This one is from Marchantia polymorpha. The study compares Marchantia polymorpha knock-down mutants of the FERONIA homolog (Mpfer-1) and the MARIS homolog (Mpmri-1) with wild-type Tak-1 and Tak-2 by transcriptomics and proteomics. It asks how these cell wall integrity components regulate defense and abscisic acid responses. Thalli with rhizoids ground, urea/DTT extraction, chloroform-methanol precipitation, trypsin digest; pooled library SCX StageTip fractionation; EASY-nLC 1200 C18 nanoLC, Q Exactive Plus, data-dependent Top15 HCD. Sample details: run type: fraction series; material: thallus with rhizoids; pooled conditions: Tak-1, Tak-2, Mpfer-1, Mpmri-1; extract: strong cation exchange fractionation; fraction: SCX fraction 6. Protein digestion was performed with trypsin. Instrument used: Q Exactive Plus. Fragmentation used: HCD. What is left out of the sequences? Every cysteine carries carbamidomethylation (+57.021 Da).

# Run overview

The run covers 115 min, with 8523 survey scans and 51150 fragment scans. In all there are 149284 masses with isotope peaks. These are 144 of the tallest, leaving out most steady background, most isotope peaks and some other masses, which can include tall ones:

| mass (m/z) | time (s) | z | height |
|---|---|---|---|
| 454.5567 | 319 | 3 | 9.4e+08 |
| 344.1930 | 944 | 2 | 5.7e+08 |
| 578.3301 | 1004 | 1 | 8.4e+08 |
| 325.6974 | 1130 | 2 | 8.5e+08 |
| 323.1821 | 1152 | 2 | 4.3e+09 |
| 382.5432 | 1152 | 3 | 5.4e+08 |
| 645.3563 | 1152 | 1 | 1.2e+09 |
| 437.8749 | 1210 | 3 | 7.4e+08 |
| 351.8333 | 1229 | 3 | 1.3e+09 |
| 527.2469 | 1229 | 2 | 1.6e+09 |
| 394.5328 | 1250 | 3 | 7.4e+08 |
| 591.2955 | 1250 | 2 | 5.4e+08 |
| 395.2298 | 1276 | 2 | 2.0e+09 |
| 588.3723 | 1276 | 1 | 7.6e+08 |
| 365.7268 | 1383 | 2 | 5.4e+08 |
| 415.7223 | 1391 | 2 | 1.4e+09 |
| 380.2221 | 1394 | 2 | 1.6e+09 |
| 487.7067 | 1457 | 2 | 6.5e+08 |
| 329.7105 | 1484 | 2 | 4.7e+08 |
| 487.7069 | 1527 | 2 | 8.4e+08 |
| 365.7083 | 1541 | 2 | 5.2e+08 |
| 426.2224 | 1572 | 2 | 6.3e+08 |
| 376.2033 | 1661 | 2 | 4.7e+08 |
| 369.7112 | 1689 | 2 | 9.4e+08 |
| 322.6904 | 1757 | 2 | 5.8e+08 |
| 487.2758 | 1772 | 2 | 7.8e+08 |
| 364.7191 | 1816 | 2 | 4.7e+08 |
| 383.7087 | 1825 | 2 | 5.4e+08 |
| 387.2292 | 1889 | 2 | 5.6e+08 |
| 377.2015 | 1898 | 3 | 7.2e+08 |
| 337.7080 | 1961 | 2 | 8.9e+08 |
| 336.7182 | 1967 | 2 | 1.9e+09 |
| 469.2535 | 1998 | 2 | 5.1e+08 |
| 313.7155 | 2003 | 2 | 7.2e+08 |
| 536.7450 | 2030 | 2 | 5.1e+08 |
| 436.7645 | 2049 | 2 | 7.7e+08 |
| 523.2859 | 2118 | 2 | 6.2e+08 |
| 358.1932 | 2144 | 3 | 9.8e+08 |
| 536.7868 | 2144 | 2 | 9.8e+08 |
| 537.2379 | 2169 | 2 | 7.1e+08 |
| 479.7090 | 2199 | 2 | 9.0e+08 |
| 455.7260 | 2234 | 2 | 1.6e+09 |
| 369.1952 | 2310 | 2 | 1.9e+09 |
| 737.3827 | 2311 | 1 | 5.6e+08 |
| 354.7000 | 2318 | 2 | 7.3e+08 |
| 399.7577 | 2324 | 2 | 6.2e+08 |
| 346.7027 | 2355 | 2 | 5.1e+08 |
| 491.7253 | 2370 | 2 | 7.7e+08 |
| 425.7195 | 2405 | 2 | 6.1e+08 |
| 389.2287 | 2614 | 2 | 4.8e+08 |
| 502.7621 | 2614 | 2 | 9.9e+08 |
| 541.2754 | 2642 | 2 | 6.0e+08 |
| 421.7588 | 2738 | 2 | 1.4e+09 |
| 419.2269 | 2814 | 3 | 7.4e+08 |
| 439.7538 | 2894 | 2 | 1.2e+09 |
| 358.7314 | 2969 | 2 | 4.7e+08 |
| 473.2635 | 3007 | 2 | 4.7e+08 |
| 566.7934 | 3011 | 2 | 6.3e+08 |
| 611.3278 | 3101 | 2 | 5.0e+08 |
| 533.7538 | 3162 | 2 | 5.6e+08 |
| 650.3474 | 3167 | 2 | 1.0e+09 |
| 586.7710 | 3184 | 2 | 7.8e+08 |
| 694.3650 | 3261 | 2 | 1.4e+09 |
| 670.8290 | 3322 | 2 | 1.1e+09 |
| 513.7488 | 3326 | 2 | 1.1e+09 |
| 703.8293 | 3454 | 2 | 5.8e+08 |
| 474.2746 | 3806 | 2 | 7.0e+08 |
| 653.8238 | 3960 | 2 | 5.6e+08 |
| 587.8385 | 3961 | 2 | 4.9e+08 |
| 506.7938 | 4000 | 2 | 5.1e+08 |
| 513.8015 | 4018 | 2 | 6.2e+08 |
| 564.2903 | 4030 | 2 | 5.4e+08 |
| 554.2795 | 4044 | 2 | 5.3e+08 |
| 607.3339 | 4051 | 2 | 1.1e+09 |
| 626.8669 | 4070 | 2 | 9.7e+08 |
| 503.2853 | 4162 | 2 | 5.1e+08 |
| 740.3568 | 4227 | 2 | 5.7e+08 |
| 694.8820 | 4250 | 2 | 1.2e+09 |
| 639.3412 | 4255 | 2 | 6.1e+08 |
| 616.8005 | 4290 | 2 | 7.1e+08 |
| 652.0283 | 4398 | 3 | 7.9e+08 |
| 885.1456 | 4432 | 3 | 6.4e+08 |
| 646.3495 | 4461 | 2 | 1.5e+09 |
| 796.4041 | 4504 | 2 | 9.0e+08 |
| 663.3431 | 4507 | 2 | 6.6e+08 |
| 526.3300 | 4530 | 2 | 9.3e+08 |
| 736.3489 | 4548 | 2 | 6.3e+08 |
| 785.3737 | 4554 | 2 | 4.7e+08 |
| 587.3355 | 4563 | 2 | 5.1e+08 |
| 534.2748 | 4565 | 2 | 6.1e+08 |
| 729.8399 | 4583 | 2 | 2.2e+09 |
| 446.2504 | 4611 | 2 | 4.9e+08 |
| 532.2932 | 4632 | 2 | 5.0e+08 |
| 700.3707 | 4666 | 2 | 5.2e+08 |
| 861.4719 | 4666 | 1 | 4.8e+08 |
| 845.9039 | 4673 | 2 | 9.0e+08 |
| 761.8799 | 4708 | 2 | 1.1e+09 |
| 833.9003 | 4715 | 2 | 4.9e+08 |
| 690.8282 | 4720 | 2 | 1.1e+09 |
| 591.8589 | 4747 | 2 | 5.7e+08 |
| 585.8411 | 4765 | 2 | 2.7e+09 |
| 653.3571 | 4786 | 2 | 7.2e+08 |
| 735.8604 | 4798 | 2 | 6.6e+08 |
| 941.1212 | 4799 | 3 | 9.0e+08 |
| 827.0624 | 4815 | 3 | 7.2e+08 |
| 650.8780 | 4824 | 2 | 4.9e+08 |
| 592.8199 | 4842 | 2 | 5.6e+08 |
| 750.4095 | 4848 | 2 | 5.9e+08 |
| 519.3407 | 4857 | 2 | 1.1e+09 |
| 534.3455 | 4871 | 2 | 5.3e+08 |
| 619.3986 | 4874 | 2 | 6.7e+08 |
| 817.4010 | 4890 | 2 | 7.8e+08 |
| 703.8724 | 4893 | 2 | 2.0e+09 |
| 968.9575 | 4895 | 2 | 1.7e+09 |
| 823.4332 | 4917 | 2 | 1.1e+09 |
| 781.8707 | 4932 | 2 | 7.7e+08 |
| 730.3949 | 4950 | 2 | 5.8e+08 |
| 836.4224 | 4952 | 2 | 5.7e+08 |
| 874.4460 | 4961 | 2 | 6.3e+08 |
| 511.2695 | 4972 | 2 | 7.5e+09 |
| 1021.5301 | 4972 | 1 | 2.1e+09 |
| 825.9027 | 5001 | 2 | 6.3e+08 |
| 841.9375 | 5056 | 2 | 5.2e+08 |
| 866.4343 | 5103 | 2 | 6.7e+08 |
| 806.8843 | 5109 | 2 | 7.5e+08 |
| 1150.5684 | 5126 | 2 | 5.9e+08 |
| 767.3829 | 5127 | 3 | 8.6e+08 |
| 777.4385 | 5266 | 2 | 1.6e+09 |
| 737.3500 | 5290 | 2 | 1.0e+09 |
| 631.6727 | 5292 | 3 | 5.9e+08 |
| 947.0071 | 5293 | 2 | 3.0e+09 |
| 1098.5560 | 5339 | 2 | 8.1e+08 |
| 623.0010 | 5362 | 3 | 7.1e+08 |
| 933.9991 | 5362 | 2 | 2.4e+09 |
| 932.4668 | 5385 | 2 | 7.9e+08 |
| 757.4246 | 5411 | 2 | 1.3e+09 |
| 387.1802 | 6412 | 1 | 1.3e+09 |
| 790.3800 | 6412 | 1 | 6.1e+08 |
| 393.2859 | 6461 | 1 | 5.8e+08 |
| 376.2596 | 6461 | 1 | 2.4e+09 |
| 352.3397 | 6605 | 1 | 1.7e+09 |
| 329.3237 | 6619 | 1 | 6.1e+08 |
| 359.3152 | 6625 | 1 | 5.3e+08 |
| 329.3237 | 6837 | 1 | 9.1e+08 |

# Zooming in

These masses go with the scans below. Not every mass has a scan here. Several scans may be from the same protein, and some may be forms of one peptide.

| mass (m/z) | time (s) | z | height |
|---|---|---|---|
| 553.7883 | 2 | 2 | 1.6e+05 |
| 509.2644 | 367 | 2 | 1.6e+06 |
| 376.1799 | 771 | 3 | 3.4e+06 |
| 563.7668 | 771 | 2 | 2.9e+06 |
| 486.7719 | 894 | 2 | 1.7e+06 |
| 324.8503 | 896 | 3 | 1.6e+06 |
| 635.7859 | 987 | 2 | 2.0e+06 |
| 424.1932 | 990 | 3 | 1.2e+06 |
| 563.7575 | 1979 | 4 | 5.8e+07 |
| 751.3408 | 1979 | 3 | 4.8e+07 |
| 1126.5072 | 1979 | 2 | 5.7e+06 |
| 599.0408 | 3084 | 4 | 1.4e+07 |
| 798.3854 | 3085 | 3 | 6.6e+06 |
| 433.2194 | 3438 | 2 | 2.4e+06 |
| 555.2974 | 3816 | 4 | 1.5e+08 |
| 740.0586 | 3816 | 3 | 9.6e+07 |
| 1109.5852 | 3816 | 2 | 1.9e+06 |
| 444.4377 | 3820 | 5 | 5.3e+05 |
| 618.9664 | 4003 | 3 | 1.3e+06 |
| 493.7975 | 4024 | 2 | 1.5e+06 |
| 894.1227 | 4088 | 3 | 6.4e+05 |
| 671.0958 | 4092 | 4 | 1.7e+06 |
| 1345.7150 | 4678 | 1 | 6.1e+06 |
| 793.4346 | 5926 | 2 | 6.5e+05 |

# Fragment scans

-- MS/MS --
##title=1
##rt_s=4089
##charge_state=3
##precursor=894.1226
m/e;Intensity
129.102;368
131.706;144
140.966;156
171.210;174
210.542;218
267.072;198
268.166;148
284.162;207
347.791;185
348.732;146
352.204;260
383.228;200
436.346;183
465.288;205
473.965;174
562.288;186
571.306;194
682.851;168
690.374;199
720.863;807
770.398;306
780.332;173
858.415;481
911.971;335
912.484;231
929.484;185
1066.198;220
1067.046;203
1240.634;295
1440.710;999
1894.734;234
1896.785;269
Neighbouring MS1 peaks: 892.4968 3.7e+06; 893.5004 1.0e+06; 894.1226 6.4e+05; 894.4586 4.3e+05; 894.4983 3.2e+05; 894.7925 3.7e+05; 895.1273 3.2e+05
Explained peaks:
929.484 → y8
1440.710 → y13
720.863 → y13²⁺
770.398 → y14²⁺ +V
911.971 → y17²⁺ +PSV
858.415 → b8
1240.634 → b12
129.102 → y1-H2O
562.288 → b11-H2O²⁺
268.166 → internal VPA
383.228 → internal VPSV
Peptide candidates:
- ASEKVDEVPSVVPAVDEPKEAVEEK [weak]
From: Uncharacterized protein (AXG93_3751s1060, A0A176W0X1), if the peptide is right

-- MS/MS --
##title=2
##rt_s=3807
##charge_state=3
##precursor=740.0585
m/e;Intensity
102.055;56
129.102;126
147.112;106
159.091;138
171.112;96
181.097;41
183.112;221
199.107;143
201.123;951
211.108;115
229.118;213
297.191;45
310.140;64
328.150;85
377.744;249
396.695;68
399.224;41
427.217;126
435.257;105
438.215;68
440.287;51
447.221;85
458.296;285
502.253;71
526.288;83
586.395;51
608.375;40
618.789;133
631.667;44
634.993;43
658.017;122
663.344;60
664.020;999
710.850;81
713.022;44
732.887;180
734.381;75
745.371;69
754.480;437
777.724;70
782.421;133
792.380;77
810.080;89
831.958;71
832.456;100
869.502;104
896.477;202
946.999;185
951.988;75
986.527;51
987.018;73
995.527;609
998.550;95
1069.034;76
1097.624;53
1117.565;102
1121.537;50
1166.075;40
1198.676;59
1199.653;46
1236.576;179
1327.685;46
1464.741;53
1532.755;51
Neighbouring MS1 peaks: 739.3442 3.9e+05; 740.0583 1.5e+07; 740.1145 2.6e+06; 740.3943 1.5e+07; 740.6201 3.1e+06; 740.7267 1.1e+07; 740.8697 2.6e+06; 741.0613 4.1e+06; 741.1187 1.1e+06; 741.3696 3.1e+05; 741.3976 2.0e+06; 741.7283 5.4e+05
Explained peaks:
147.112 → y1 +K
458.296 → y4 +PTL
586.395 → y5 +K
754.480 → y7 +PA
377.744 → y7²⁺
869.502 → y8 +D
435.257 → y8²⁺
998.550 → y9 +E
1097.624 → y10 +V
1198.676 → y11 +T
732.887 → y13²⁺ +HE
782.421 → y14²⁺ +V
831.958 → y15²⁺ +V
896.477 → y16²⁺ +E
946.999 → y17²⁺ +T
631.667 → y17³⁺
995.527 → y18²⁺ +P
664.020 → y18³⁺
229.118 → b2 +EV
427.217 → b4 +PT
1121.537 → b10
129.102 → y1-H2O
440.287 → y4-H2O
986.527 → y18-H2O²⁺
987.018 → y18-NH3²⁺
211.108 → b2-H2O
102.055 → a1
201.123 → a2
399.224 → a4
734.381 → p-NH3³⁺
171.112 → internal PT-CO
181.097 → internal PT-H2O
199.107 → internal PT
297.191 → internal PAK
310.140 → internal PTE-H2O
328.150 → internal PTE
526.288 → internal PTEVV
608.375 → internal PAKPTL
663.344 → internal PTEVVH
832.456 → y15²⁺ 13C
Peptide candidates:
- EVPTEVVHETVEDPAKPTLK [very strong]
From: Uncharacterized protein (AXG93_3751s1060, A0A176W0X1)

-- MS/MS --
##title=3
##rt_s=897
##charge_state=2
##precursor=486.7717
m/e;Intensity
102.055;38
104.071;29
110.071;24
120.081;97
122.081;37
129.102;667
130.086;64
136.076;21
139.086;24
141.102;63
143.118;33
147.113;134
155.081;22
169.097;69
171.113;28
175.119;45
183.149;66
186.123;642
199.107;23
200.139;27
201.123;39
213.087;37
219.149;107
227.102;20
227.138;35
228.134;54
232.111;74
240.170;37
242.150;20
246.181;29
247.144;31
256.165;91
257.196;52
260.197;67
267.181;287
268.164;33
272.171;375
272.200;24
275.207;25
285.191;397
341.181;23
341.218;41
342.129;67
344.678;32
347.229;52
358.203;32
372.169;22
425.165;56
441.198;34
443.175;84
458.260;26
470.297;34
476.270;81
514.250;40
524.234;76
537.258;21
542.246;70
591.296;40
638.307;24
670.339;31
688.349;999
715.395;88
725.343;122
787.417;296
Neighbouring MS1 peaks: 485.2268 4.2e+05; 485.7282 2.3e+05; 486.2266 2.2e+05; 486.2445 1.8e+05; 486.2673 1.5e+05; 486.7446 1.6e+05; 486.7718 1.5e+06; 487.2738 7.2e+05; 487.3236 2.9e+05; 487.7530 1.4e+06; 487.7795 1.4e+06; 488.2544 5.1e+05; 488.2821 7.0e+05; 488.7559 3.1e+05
Explained peaks:
147.113 → y1 +K
246.181 → y2 +V
347.229 → y3 +T
476.270 → y4 +E
591.296 → y5 +D
688.349 → y6 +P
344.678 → y6²⁺
787.417 → y7 +V
458.260 → y8²⁺ +K
186.123 → b2 +GK
285.191 → b3 +V
129.102 → y1-H2O
130.086 → y1-NH3
670.339 → y6-H2O
169.097 → b2-NH3
267.181 → b3-H2O
268.164 → b3-NH3
257.196 → a3
201.123 → internal TV
213.087 → internal PD
342.129 → internal PDE
441.198 → internal VPDE
443.175 → internal PDET
542.246 → internal PDETV
102.055 → immonium E
Peptide candidates:
- GKVPDETVK [very strong]
From: Tudor domain-containing protein (Mp_3g13850, A0AAF6B0I8)

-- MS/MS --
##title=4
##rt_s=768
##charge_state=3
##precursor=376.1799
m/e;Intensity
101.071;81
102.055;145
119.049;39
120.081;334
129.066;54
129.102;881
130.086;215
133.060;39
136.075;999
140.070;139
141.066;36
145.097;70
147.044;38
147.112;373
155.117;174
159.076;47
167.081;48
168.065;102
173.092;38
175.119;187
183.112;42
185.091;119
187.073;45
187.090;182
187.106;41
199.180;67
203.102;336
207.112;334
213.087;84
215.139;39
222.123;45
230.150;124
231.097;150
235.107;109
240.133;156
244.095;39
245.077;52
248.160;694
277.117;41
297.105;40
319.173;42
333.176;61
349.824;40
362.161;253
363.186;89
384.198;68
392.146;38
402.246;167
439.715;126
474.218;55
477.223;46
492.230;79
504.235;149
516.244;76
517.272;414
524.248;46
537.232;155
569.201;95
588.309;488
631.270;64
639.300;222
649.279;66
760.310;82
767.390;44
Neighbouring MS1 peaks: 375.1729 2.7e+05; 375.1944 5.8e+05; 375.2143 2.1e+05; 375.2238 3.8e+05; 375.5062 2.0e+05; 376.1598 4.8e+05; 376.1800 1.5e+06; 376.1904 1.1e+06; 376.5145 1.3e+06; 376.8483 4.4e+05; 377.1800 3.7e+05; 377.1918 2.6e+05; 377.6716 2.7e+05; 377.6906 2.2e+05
Explained peaks:
147.112 → y1 +K
248.160 → y2 +T
363.186 → y3 +D
492.230 → y4 +E
639.300 → y5 +F
767.390 → y6 +K
384.198 → y6²⁺
231.097 → b2 +TE
129.102 → y1-H2O
130.086 → y1-NH3
230.150 → y2-H2O
173.092 → y3-H2O²⁺
474.218 → y4-H2O
439.715 → y7-H2O²⁺
504.235 → y8-H2O²⁺
213.087 → b2-H2O
203.102 → a2
392.146 → internal FED
102.055 → immonium E
120.081 → immonium F
Peptide candidates:
- TEEKFEDTK [very strong]
From: Uncharacterized protein (AXG93_3751s1060, A0A176W0X1)

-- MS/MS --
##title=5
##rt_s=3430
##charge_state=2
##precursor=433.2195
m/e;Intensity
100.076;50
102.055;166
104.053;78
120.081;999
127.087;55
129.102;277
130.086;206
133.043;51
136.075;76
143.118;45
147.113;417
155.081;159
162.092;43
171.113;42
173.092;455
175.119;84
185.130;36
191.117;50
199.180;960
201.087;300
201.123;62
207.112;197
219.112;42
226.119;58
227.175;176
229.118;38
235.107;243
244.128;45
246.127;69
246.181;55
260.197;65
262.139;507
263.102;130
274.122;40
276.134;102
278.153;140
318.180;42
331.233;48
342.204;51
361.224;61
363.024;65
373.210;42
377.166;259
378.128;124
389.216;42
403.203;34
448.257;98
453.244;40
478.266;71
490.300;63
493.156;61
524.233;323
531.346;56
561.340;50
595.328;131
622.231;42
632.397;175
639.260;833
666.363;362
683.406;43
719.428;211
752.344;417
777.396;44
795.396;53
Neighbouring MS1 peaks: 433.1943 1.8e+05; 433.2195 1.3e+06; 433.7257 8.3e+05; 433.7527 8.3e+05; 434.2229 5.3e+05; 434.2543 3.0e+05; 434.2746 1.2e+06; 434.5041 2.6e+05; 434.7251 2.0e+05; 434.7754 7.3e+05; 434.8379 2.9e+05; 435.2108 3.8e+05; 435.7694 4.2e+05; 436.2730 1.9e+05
Explained peaks:
147.113 → y1 +K
262.139 → y2 +D
377.166 → y3 +D
524.233 → y4 +F
639.260 → y5 +D
752.344 → y6 +L
227.175 → b2 +LL
342.204 → b3 +D
129.102 → y1-H2O
130.086 → y1-NH3
244.128 → y2-H2O
622.231 → y5-NH3
199.180 → a2
201.123 → internal LD-CO
229.118 → internal LD
263.102 → internal DF
378.128 → internal DFD
493.156 → internal DFDD
120.081 → immonium F
Peptide candidates:
- LLDFDDK [very strong]
From: Tudor domain-containing protein (Mp_3g13850, A0AAF6B0I8)
Likely also present: FSTSLALK [z=2] - b2 235.107, y2 260.197, y3 331.233, y5 531.346, y6 632.397, y7 719.428

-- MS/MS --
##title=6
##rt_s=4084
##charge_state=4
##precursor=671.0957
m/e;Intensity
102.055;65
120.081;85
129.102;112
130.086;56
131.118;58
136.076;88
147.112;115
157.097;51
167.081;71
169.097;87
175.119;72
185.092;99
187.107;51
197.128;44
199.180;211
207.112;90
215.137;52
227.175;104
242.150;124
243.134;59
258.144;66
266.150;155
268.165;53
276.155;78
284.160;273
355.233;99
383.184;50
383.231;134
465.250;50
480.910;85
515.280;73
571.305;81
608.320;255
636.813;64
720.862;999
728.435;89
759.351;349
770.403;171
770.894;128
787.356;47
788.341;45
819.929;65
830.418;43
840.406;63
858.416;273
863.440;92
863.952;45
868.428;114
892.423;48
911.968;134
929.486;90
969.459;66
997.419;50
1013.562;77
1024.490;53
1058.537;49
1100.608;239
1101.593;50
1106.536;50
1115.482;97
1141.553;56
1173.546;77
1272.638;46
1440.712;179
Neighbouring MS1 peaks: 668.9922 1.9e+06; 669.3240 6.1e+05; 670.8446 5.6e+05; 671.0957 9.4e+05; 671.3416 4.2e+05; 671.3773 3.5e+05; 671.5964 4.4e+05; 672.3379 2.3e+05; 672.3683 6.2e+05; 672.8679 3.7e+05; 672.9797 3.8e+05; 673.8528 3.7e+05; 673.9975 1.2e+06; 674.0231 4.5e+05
Explained peaks:
147.112 → y1 +K
276.155 → y2 +E
929.486 → y8
465.250 → y8²⁺
1058.537 → y9 +E
1173.546 → y10 +D
1272.638 → y11 +V
636.813 → y11²⁺
1440.712 → y13 +PA
720.862 → y13²⁺
480.910 → y13³⁺
770.403 → y14²⁺ +V
819.929 → y15²⁺ +V
863.440 → y16²⁺ +S
911.968 → y17²⁺ +P
608.320 → y17³⁺
515.280 → b5
258.144 → b5²⁺
759.351 → b7 +DE
858.416 → b8 +V
1141.553 → b11 +PSV
129.102 → y1-H2O
130.086 → y1-NH3
840.406 → b8-H2O
1024.490 → b10-H2O
830.418 → a8
157.097 → internal PS-CO
167.081 → internal PS-H2O
169.097 → internal PA
185.092 → internal PS
187.107 → internal SV
197.128 → internal VP
266.150 → internal VPS-H2O
268.165 → internal VPA
284.160 → internal VPS
102.055 → immonium E
Peptide candidates:
- ASEKVDEVPSVVPAVDEPKEAVEEK as its M+1 isotope [very strong]
From: Uncharacterized protein (AXG93_3751s1060, A0A176W0X1)

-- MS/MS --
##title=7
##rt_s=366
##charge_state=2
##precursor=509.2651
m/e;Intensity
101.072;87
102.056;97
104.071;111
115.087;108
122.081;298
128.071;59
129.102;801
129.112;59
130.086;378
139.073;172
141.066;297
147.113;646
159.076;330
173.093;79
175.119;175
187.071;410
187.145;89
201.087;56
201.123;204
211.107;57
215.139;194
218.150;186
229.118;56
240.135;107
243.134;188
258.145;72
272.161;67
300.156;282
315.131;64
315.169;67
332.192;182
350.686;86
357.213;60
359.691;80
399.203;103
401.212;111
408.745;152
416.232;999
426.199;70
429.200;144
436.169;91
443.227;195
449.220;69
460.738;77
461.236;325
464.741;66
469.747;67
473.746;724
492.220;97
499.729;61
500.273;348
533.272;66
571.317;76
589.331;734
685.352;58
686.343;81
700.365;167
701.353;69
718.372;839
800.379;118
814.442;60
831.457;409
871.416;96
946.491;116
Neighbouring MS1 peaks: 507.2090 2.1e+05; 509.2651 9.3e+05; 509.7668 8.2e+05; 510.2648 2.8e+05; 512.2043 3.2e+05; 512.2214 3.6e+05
Explained peaks:
147.113 → y1 +K
218.150 → y2 +A
332.192 → y3 +N
461.236 → y4 +E
589.331 → y5 +K
718.372 → y6 +E
359.691 → y6²⁺
831.457 → y7 +L
416.232 → y7²⁺
946.491 → y8 +D
473.746 → y8²⁺
187.071 → b2 +AD
300.156 → b3 +L
429.200 → b4 +E
800.379 → b7 +KEN
871.416 → b8 +A
129.102 → y1-H2O
130.086 → y1-NH3
201.123 → y2-NH3
315.169 → y3-NH3
443.227 → y4-H2O
571.317 → y5-H2O
700.365 → y6-H2O
701.353 → y6-NH3
350.686 → y6-H2O²⁺
464.741 → y8-H2O²⁺
159.076 → a2
272.161 → a3
215.139 → internal LE-CO
229.118 → internal DL
240.135 → internal EK-H2O
243.134 → internal LE
258.145 → internal EK
315.131 → internal ENA
500.273 → internal LEKE
102.056 → immonium E
Peptide candidates:
- ADLEKENAK [very strong]
From: Tudor domain-containing protein (Mp_3g13850, A0AAF6B0I8)

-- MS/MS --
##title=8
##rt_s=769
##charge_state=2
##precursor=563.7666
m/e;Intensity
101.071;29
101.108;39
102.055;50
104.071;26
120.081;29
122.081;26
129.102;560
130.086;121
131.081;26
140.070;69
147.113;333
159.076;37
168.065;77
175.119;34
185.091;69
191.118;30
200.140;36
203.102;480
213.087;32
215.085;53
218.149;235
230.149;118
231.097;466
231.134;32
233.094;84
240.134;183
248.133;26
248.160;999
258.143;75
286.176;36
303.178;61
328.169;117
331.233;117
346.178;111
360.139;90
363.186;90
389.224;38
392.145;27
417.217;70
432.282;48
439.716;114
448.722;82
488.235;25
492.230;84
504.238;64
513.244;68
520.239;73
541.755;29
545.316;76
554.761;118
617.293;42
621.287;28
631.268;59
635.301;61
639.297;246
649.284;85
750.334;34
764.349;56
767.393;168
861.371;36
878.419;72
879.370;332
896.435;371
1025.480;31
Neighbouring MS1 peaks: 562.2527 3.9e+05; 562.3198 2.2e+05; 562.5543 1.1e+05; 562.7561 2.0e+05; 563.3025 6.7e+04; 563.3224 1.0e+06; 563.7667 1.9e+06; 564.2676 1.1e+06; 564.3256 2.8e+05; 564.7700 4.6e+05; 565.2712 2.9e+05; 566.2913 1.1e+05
The same neutral mass as scan 4, in a different charge state and at about the same time. The peaks in common include scan 4's b2, y1, y2, y3, y4, y5 and y6.
Explained peaks:
147.113 → y1 +K
248.160 → y2 +T
363.186 → y3 +D
492.230 → y4 +E
639.297 → y5 +F
767.393 → y6 +K
896.435 → y7 +E
448.722 → y7²⁺
1025.480 → y8 +E
513.244 → y8²⁺
231.097 → b2 +TE
360.139 → b3 +E
488.235 → b4 +K
635.301 → b5 +F
764.349 → b6 +E
879.370 → b7 +D
129.102 → y1-H2O
130.086 → y1-NH3
230.149 → y2-H2O
231.134 → y2-NH3
621.287 → y5-H2O
878.419 → y7-H2O
439.716 → y7-H2O²⁺
504.238 → y8-H2O²⁺
213.087 → b2-H2O
617.293 → b5-H2O
203.102 → a2
554.761 → p-H2O²⁺
240.134 → internal EK-H2O
258.143 → internal EK
392.145 → internal FED
520.239 → internal KFED
101.108 → immonium K
102.055 → immonium E
120.081 → immonium F
Peptide candidates:
- TEEKFEDTK [very strong]
From: Uncharacterized protein (AXG93_3751s1060, A0A176W0X1)

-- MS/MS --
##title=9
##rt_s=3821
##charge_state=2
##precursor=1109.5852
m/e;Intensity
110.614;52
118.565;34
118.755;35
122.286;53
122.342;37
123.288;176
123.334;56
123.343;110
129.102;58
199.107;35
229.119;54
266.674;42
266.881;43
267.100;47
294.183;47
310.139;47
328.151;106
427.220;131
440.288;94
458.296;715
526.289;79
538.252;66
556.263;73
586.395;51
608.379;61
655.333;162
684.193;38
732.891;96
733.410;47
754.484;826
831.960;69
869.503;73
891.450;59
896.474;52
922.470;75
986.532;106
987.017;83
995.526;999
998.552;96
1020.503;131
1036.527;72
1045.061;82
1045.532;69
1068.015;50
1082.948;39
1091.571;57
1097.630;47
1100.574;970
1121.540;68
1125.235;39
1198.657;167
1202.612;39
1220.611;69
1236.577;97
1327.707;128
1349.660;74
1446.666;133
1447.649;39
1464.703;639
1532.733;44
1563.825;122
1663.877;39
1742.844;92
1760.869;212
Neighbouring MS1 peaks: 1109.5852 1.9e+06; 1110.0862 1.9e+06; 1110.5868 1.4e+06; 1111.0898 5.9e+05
Same neutral mass as scan 2, at another charge and at about the same time. The peaks in common include scan 2's y8, y9, y10, y11, y13²⁺, y15²⁺, y16²⁺ and y18²⁺.
Explained peaks:
458.296 → y4
586.395 → y5 +K
754.484 → y7 +PA
869.503 → y8 +D
998.552 → y9 +E
1097.630 → y10 +V
1198.657 → y11 +T
1327.707 → y12 +E
732.891 → y13²⁺ +H
1563.825 → y14 +V
831.960 → y15²⁺ +V
896.474 → y16²⁺ +E
995.526 → y18²⁺ +PT
1045.061 → y19²⁺ +V
229.119 → b2 +EV
427.220 → b4 +PT
556.263 → b5 +E
655.333 → b6 +V
891.450 → b8 +VH
1020.503 → b9 +E
1121.540 → b10 +T
1220.611 → b11 +V
1349.660 → b12 +E
1464.703 → b13 +D
1760.869 → b16 +PAK
1036.527 → b19²⁺ +PTL
129.102 → y1-H2O
440.288 → y4-H2O
986.532 → y18-H2O²⁺
987.017 → y18-NH3²⁺
538.252 → b5-H2O
1202.612 → b11-H2O
1446.666 → b13-H2O
1742.844 → b16-H2O
1100.574 → p-H2O²⁺
199.107 → internal PT
310.139 → internal PTE-H2O
328.151 → internal PTE
526.289 → internal PTEVV
608.379 → internal PAKPTL
Peptide candidates:
- EVPTEVVHETVEDPAKPTLK [very strong]
From: Uncharacterized protein (AXG93_3751s1060, A0A176W0X1)

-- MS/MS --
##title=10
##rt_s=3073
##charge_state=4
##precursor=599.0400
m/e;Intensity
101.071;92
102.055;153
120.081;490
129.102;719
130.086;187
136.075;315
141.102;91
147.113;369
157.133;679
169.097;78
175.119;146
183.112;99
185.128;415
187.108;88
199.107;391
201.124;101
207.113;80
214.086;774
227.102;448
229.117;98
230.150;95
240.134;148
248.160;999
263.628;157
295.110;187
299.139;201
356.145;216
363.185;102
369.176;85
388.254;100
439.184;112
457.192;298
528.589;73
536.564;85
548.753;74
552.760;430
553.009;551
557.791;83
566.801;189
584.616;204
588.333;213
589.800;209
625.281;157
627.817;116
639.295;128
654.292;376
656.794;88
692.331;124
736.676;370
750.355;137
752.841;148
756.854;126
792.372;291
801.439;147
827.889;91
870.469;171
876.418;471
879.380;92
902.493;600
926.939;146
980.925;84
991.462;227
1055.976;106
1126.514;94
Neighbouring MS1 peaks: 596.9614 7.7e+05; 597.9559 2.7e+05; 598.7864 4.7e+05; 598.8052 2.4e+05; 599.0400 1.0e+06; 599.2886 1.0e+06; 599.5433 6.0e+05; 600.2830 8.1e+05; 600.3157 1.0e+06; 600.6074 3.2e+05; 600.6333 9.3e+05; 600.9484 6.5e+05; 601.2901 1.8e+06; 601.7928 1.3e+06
Explained peaks:
147.113 → y1 +K
248.160 → y2 +T
363.185 → y3 +D
639.295 → y5 +FE
1126.514 → y9
627.817 → y10²⁺ +K
692.331 → y11²⁺ +E
756.854 → y12²⁺ +E
792.372 → y13²⁺ +A
528.589 → y13³⁺
827.889 → y14²⁺ +A
876.418 → y15²⁺ +P
584.616 → y15³⁺
926.939 → y16²⁺ +T
991.462 → y17²⁺ +E
1055.976 → y18²⁺ +E
736.676 → y19³⁺ +P
552.760 → y19⁴⁺
185.128 → b2 +IA
129.102 → y1-H2O
130.086 → y1-NH3
230.150 → y2-H2O
750.355 → y6-NH3
157.133 → a2
141.102 → internal AP-CO
169.097 → internal AP
199.107 → internal TP
227.102 → internal PE
240.134 → internal PAA
356.145 → internal PEE
369.176 → internal PAAE
457.192 → internal PEET
625.281 → internal PEETPA
102.055 → immonium E
120.081 → immonium F
553.009 → y19⁴⁺ 13C
Peptide candidates:
- IAPEETPAAEEKTEEKFEDTK as its M+1 isotope [very strong]
From: Uncharacterized protein (AXG93_3751s1060, A0A176W0X1)

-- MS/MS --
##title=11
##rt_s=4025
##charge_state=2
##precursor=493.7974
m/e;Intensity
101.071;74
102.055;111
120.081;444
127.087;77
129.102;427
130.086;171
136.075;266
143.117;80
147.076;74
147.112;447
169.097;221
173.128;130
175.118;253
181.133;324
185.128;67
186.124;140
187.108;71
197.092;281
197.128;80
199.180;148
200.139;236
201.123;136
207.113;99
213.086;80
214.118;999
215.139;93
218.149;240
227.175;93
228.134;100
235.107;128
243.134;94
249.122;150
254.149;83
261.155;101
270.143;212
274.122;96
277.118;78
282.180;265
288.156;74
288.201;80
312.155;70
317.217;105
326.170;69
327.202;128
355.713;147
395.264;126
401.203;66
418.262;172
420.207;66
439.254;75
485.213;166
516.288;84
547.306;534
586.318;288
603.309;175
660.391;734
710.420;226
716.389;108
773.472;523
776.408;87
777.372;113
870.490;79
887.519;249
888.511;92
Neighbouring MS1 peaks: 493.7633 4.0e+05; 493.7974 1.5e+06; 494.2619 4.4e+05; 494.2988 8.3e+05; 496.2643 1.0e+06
Explained peaks:
147.112 → y1 +K
218.149 → y2 +A
317.217 → y3 +V
418.262 → y4 +T
547.306 → y5 +E
660.391 → y6 +L
773.472 → y7 +I
887.519 → y8 +N
214.118 → b2 +VN
327.202 → b3 +I
129.102 → y1-H2O
130.086 → y1-NH3
200.139 → y2-H2O
201.123 → y2-NH3
870.490 → y8-NH3
197.092 → b2-NH3
186.124 → a2
199.180 → internal IL-CO
215.139 → internal LE-CO
227.175 → internal IL
228.134 → internal NI
243.134 → internal LE
401.203 → internal ETVA
102.055 → immonium E
Peptide candidates:
- VNILETVAK [very strong]
From: Tudor domain-containing protein (Mp_3g13850, A0AAF6B0I8)

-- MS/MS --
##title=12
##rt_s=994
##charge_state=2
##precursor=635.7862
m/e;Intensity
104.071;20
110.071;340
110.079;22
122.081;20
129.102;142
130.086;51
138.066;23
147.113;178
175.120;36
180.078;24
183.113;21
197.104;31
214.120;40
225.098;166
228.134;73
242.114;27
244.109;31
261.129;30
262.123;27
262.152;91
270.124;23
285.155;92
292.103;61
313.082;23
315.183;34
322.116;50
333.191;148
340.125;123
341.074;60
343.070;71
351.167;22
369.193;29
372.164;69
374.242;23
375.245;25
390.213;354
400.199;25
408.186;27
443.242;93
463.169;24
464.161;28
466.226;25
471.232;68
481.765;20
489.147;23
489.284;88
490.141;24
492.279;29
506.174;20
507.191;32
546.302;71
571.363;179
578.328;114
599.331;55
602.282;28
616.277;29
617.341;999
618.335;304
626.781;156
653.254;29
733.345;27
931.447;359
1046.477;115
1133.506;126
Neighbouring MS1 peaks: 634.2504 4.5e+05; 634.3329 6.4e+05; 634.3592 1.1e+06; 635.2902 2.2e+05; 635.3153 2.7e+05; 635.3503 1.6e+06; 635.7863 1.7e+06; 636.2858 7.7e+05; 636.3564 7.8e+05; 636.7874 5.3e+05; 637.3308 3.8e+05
Explained peaks:
175.120 → y1 +R
262.152 → y2 +S
733.345 → y7
931.447 → y9 +PT
466.226 → y9²⁺
1046.477 → y10 +D
1133.506 → y11 +S
225.098 → b2 +HS
340.125 → b3 +D
653.254 → b6 +PTD
322.116 → b3-H2O
197.104 → a2
626.781 → p-H2O²⁺
228.134 → internal GAV
110.071 → immonium H
Peptide candidates:
- HSDPTDGAVESR [very strong]
From: Tudor domain-containing protein (Mp_3g13850, A0AAF6B0I8)

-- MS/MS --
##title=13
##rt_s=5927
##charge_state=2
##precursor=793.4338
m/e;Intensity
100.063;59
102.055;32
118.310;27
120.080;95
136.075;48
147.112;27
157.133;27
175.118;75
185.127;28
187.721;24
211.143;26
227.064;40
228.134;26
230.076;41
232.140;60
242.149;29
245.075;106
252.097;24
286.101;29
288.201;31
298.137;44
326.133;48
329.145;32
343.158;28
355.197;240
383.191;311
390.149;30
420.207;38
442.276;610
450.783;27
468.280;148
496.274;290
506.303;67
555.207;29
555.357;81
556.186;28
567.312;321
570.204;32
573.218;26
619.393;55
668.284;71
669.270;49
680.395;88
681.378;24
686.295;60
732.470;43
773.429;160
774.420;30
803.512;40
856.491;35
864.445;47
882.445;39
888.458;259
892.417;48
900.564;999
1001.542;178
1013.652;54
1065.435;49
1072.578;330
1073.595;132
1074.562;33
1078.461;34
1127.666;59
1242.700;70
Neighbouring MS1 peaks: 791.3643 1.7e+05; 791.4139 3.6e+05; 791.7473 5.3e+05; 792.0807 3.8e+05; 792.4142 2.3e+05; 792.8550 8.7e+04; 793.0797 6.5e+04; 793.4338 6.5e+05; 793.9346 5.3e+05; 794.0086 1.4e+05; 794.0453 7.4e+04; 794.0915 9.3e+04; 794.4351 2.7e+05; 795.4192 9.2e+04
Explained peaks:
175.118 → y1 +R
506.303 → y4 +AIF
619.393 → y5 +L
732.470 → y6 +I
803.512 → y7 +A
900.564 → y8 +P
450.783 → y8²⁺
1013.652 → y9 +L
1127.666 → y10 +N
1242.700 → y11 +D
245.075 → b2 +ED
573.218 → b5 +VDN
686.295 → b6 +L
442.276 → y8-NH3²⁺
227.064 → b2-H2O
326.133 → b3-H2O
555.207 → b5-H2O
556.186 → b5-NH3
668.284 → b6-H2O
669.270 → b6-NH3
102.055 → a1
157.133 → internal AI-CO
185.127 → internal AI
211.143 → internal LP
228.134 → internal NL
230.076 → internal DN
329.145 → internal VDN
343.158 → internal DNL
120.080 → immonium F
Peptide candidates:
- EDVDNLPAILAIFR [very strong]
From: Tudor domain-containing protein (Mp_3g13850, A0AAF6B0I8)

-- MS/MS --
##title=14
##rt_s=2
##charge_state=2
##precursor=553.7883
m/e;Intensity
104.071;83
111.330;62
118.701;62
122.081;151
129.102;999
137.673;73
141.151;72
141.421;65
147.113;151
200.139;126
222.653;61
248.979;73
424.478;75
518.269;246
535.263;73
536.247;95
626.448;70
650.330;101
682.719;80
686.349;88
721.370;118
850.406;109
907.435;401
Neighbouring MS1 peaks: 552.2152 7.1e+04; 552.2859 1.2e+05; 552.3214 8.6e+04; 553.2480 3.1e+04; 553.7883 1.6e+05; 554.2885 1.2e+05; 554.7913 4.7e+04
Explained peaks:
147.113 → y1 +K
650.330 → y6
721.370 → y7 +A
850.406 → y8 +E
907.435 → y9 +G
518.269 → y10²⁺ +K
200.139 → b2 +AK
129.102 → y1-H2O
Peptide candidates:
- AKGEAVTSSEK [very strong]
From: Tudor domain-containing protein (Mp_3g13850, A0AAF6B0I8)

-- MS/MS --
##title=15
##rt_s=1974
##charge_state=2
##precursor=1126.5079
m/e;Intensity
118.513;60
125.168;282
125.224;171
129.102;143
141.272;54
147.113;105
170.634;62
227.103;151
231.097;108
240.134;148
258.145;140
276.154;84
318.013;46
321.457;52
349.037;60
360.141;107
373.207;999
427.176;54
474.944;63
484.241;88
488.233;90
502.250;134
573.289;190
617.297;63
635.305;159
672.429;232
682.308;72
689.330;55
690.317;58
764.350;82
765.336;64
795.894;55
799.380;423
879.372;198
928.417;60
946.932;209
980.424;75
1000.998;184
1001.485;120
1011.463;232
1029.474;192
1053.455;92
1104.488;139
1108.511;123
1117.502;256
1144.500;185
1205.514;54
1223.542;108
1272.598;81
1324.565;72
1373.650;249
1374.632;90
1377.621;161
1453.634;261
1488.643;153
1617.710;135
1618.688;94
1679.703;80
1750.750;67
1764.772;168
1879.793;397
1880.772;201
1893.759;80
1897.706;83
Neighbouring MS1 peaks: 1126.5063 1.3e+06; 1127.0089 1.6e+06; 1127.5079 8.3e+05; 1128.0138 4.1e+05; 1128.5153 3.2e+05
Against scan 8, this peptide measures about 1125.48 Da heavier. Recurring here: that scan's b2, b3, b4, b5, b6, b7 and y1. Moved by the same mass, divided by the ion's charge: scan 8's y2 to 1373.650 (y12 here), y3 to 1488.643 (y13 here), y4 to 1617.710 (y14 here), y5 to 1764.772 (y15 here), y7²⁺ to 1011.463 (y17²⁺ here).
Explained peaks:
147.113 → y1 +K
276.154 → y2 +E
373.207 → y3 +P
502.250 → y4 +E
573.289 → y5 +A
799.380 → y7 +PE
928.417 → y8 +E
1029.474 → y9 +T
1144.500 → y10 +D
1272.598 → y11 +K
1373.650 → y12 +T
1488.643 → y13 +D
1617.710 → y14 +E
1764.772 → y15 +F
946.932 → y16²⁺ +K
1011.463 → y17²⁺ +E
231.097 → b2 +TE
360.141 → b3 +E
488.233 → b4 +K
635.305 → b5 +F
764.350 → b6 +E
879.372 → b7 +D
980.424 → b8 +T
1108.511 → b9 +K
1223.542 → b10 +D
1453.634 → b12 +TE
1679.703 → b14 +PE
1750.750 → b15 +A
1879.793 → b16 +E
1053.455 → b18²⁺ +PE
129.102 → y1-H2O
258.145 → y2-H2O
484.241 → y4-H2O
617.297 → b5-H2O
1205.514 → b10-H2O
1117.502 → p-H2O²⁺
227.103 → internal EP
Peptide candidates:
- TEEKFEDTKDTEPEAEPEK [very strong]
From: Uncharacterized protein (AXG93_3751s1060, A0A176W0X1)

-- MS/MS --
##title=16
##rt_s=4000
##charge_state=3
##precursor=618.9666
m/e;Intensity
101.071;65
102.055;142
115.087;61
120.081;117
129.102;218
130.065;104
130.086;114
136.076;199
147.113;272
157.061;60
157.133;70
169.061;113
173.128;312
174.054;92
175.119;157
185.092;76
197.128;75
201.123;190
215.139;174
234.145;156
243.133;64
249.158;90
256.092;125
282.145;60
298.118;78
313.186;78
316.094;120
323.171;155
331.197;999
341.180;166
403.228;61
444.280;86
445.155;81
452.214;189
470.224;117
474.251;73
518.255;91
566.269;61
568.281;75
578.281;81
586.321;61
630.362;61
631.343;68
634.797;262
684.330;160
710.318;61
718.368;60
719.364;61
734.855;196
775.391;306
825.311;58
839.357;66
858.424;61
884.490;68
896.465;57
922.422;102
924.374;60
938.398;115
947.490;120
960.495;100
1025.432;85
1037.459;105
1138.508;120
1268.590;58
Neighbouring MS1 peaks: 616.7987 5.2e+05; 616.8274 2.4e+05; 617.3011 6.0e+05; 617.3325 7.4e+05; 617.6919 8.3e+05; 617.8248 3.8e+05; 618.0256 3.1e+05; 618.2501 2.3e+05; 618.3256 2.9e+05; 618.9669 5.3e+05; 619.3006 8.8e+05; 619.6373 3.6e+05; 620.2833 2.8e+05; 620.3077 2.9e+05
Explained peaks:
147.113 → y1 +K
234.145 → y2 +S
331.197 → y3 +P
444.280 → y4 +I
630.362 → y5 +W
896.465 → y7 +HE
1268.590 → y10 +DEQ
634.797 → y10²⁺
684.330 → y11²⁺ +V
734.855 → y12²⁺ +T
129.102 → y1-H2O
130.086 → y1-NH3
313.186 → y3-H2O
568.281 → y9-H2O²⁺
169.061 → b2-H2O
256.092 → b3-H2O
470.224 → b5-H2O
102.055 → a1
566.269 → internal HEWI
101.071 → immonium Q
Peptide candidates:
- EGSLTVDEQHEWIPSK [very strong]
From: Tudor domain-containing protein (Mp_3g13850, A0AAF6B0I8)

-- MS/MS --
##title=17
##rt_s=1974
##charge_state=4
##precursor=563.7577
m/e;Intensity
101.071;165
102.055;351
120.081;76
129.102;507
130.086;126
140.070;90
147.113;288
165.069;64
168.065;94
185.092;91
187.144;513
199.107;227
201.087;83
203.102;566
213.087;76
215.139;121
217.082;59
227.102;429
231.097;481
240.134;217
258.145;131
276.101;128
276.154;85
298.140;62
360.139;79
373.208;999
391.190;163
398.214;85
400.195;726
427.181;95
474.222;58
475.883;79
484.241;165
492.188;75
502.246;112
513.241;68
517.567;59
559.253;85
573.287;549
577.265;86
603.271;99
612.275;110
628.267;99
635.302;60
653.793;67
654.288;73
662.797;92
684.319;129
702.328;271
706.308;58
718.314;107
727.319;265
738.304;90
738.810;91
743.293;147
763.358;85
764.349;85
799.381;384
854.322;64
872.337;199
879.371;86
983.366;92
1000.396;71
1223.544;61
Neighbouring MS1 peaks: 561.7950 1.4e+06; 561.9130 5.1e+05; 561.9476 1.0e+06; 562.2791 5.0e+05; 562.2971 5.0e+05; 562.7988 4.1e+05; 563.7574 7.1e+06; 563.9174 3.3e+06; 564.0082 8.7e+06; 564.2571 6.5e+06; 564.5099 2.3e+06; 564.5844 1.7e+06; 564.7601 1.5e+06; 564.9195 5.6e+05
The same neutral mass as scan 15, at another charge and at about the same time. The peaks in common include scan 15's b7, b10, y1, y2, y3, y4, y5 and y7.
Explained peaks:
147.113 → y1 +K
276.154 → y2 +E
373.208 → y3 +P
502.246 → y4 +E
573.287 → y5 +A
702.328 → y6 +E
799.381 → y7 +P
400.195 → y7²⁺
231.097 → b2 +TE
360.139 → b3 +E
635.302 → b5 +KF
764.349 → b6 +E
879.371 → b7 +D
1223.544 → b10 +TKD
612.275 → b10²⁺
662.797 → b11²⁺ +T
727.319 → b12²⁺ +E
517.567 → b13³⁺ +P
129.102 → y1-H2O
130.086 → y1-NH3
258.145 → y2-H2O
484.241 → y4-H2O
684.319 → y6-H2O
391.190 → y7-H2O²⁺
213.087 → b2-H2O
603.271 → b10-H2O²⁺
653.793 → b11-H2O²⁺
654.288 → b11-NH3²⁺
718.314 → b12-H2O²⁺
203.102 → a2
559.253 → p-H2O⁴⁺
199.107 → internal EP-CO
201.087 → internal EA
217.082 → internal DT
227.102 → internal EP
298.140 → internal PEA
427.181 → internal EPEA
474.222 → internal EDTK
102.055 → immonium E
120.081 → immonium F
Peptide candidates:
- TEEKFEDTKDTEPEAEPEK [very strong]
From: Uncharacterized protein (AXG93_3751s1060, A0A176W0X1)
Likely also present: TLM[Oxidation]QSLQEDDDGGHK [z=3] - b2 215.139, y4 398.214, y5 513.241, b5 577.265, y6 628.267, y7 743.293, y8 872.337, y9 1000.396

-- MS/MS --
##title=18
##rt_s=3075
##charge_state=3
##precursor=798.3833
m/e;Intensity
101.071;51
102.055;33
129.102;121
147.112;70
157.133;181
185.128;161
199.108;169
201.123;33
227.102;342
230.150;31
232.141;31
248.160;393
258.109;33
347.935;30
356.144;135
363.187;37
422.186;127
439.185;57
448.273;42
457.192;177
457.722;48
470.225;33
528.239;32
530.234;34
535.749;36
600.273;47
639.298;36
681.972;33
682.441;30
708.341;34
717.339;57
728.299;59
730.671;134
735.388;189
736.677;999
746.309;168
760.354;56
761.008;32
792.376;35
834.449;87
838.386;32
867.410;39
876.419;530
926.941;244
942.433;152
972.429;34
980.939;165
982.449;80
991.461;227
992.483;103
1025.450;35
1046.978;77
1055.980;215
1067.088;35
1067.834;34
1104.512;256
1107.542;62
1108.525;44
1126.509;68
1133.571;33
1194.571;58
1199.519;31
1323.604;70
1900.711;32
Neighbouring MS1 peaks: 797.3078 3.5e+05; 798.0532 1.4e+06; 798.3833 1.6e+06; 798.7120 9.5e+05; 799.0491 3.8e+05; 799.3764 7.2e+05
Explained peaks:
147.112 → y1 +K
248.160 → y2 +T
363.187 → y3 +D
639.298 → y5 +FE
792.376 → y13²⁺
876.419 → y15²⁺ +PA
926.941 → y16²⁺ +T
991.461 → y17²⁺ +E
1055.980 → y18²⁺ +E
1104.512 → y19²⁺ +P
736.677 → y19³⁺
760.354 → y20³⁺ +A
185.128 → b2 +IA
129.102 → y1-H2O
230.150 → y2-H2O
1108.525 → y9-H2O
867.410 → y15-H2O²⁺
982.449 → y17-H2O²⁺
1046.978 → y18-H2O²⁺
157.133 → a2
199.108 → internal TP
227.102 → internal PE
356.144 → internal PEE
457.192 → internal PEET
102.055 → immonium E
Peptide candidates:
- IAPEETPAAEEKTEEKFEDTK as its M+1 isotope [very strong]
From: Uncharacterized protein (AXG93_3751s1060, A0A176W0X1)

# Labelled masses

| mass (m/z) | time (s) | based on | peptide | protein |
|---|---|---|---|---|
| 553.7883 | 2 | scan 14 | AKGEAVTSSEK | Tudor domain-containing protein (A0AAF6B0I8) |
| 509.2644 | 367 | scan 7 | ADLEKENAK | Tudor domain-containing protein (A0AAF6B0I8) |
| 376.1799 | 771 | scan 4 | TEEKFEDTK | Uncharacterized protein (A0A176W0X1) |
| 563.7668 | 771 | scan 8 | TEEKFEDTK | Uncharacterized protein (A0A176W0X1) |
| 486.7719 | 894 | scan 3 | GKVPDETVK | Tudor domain-containing protein (A0AAF6B0I8) |
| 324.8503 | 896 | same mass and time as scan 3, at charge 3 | GKVPDETVK | Tudor domain-containing protein (A0AAF6B0I8) |
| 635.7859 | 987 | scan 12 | HSDPTDGAVESR | Tudor domain-containing protein (A0AAF6B0I8) |
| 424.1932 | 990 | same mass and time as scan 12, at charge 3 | HSDPTDGAVESR | Tudor domain-containing protein (A0AAF6B0I8) |
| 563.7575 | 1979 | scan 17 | TEEKFEDTKDTEPEAEPEK | Uncharacterized protein (A0A176W0X1) |
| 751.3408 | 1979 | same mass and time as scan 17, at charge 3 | TEEKFEDTKDTEPEAEPEK | Uncharacterized protein (A0A176W0X1) |
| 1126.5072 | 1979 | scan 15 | TEEKFEDTKDTEPEAEPEK | Uncharacterized protein (A0A176W0X1) |
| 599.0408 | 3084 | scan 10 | IAPEETPAAEEKTEEKFEDTK as its M+1 isotope | Uncharacterized protein (A0A176W0X1) |
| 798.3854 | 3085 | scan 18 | IAPEETPAAEEKTEEKFEDTK as its M+1 isotope | Uncharacterized protein (A0A176W0X1) |
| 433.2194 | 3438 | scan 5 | LLDFDDK | Tudor domain-containing protein (A0AAF6B0I8) |
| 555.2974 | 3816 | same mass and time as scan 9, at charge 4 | EVPTEVVHETVEDPAKPTLK | Uncharacterized protein (A0A176W0X1) |
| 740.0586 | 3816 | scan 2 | EVPTEVVHETVEDPAKPTLK | Uncharacterized protein (A0A176W0X1) |
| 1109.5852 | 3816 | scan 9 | EVPTEVVHETVEDPAKPTLK | Uncharacterized protein (A0A176W0X1) |
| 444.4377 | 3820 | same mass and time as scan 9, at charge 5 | EVPTEVVHETVEDPAKPTLK | Uncharacterized protein (A0A176W0X1) |
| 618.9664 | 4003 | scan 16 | EGSLTVDEQHEWIPSK | Tudor domain-containing protein (A0AAF6B0I8) |
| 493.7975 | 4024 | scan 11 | VNILETVAK | Tudor domain-containing protein (A0AAF6B0I8) |
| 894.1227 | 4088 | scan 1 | ASEKVDEVPSVVPAVDEPKEAVEEK (uncertain) | Uncharacterized protein (A0A176W0X1), if the peptide is right |
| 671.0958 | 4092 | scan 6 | ASEKVDEVPSVVPAVDEPKEAVEEK as its M+1 isotope | Uncharacterized protein (A0A176W0X1) |
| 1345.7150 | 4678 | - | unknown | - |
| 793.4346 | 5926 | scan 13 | EDVDNLPAILAIFR | Tudor domain-containing protein (A0AAF6B0I8) |

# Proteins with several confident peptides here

- Scans 2, 4, 6, 8, 9, 10, 15, 17 and 18: 5 peptides of Uncharacterized protein (AXG93_3751s1060, A0A176W0X1). These scans cover residues 2-26, 32-62 and 90-109 of its 120 residues. Scan 1 may belong here too.
- Scans 3, 5, 7, 11, 12, 13, 14 and 16: 8 peptides of Tudor domain-containing protein (Mp_3g13850, A0AAF6B0I8). These scans cover residues 123-131, 354-360, 420-435, 1027-1040, 1175-1186, 1665-1673 and 1796-1815 of its 1900 residues.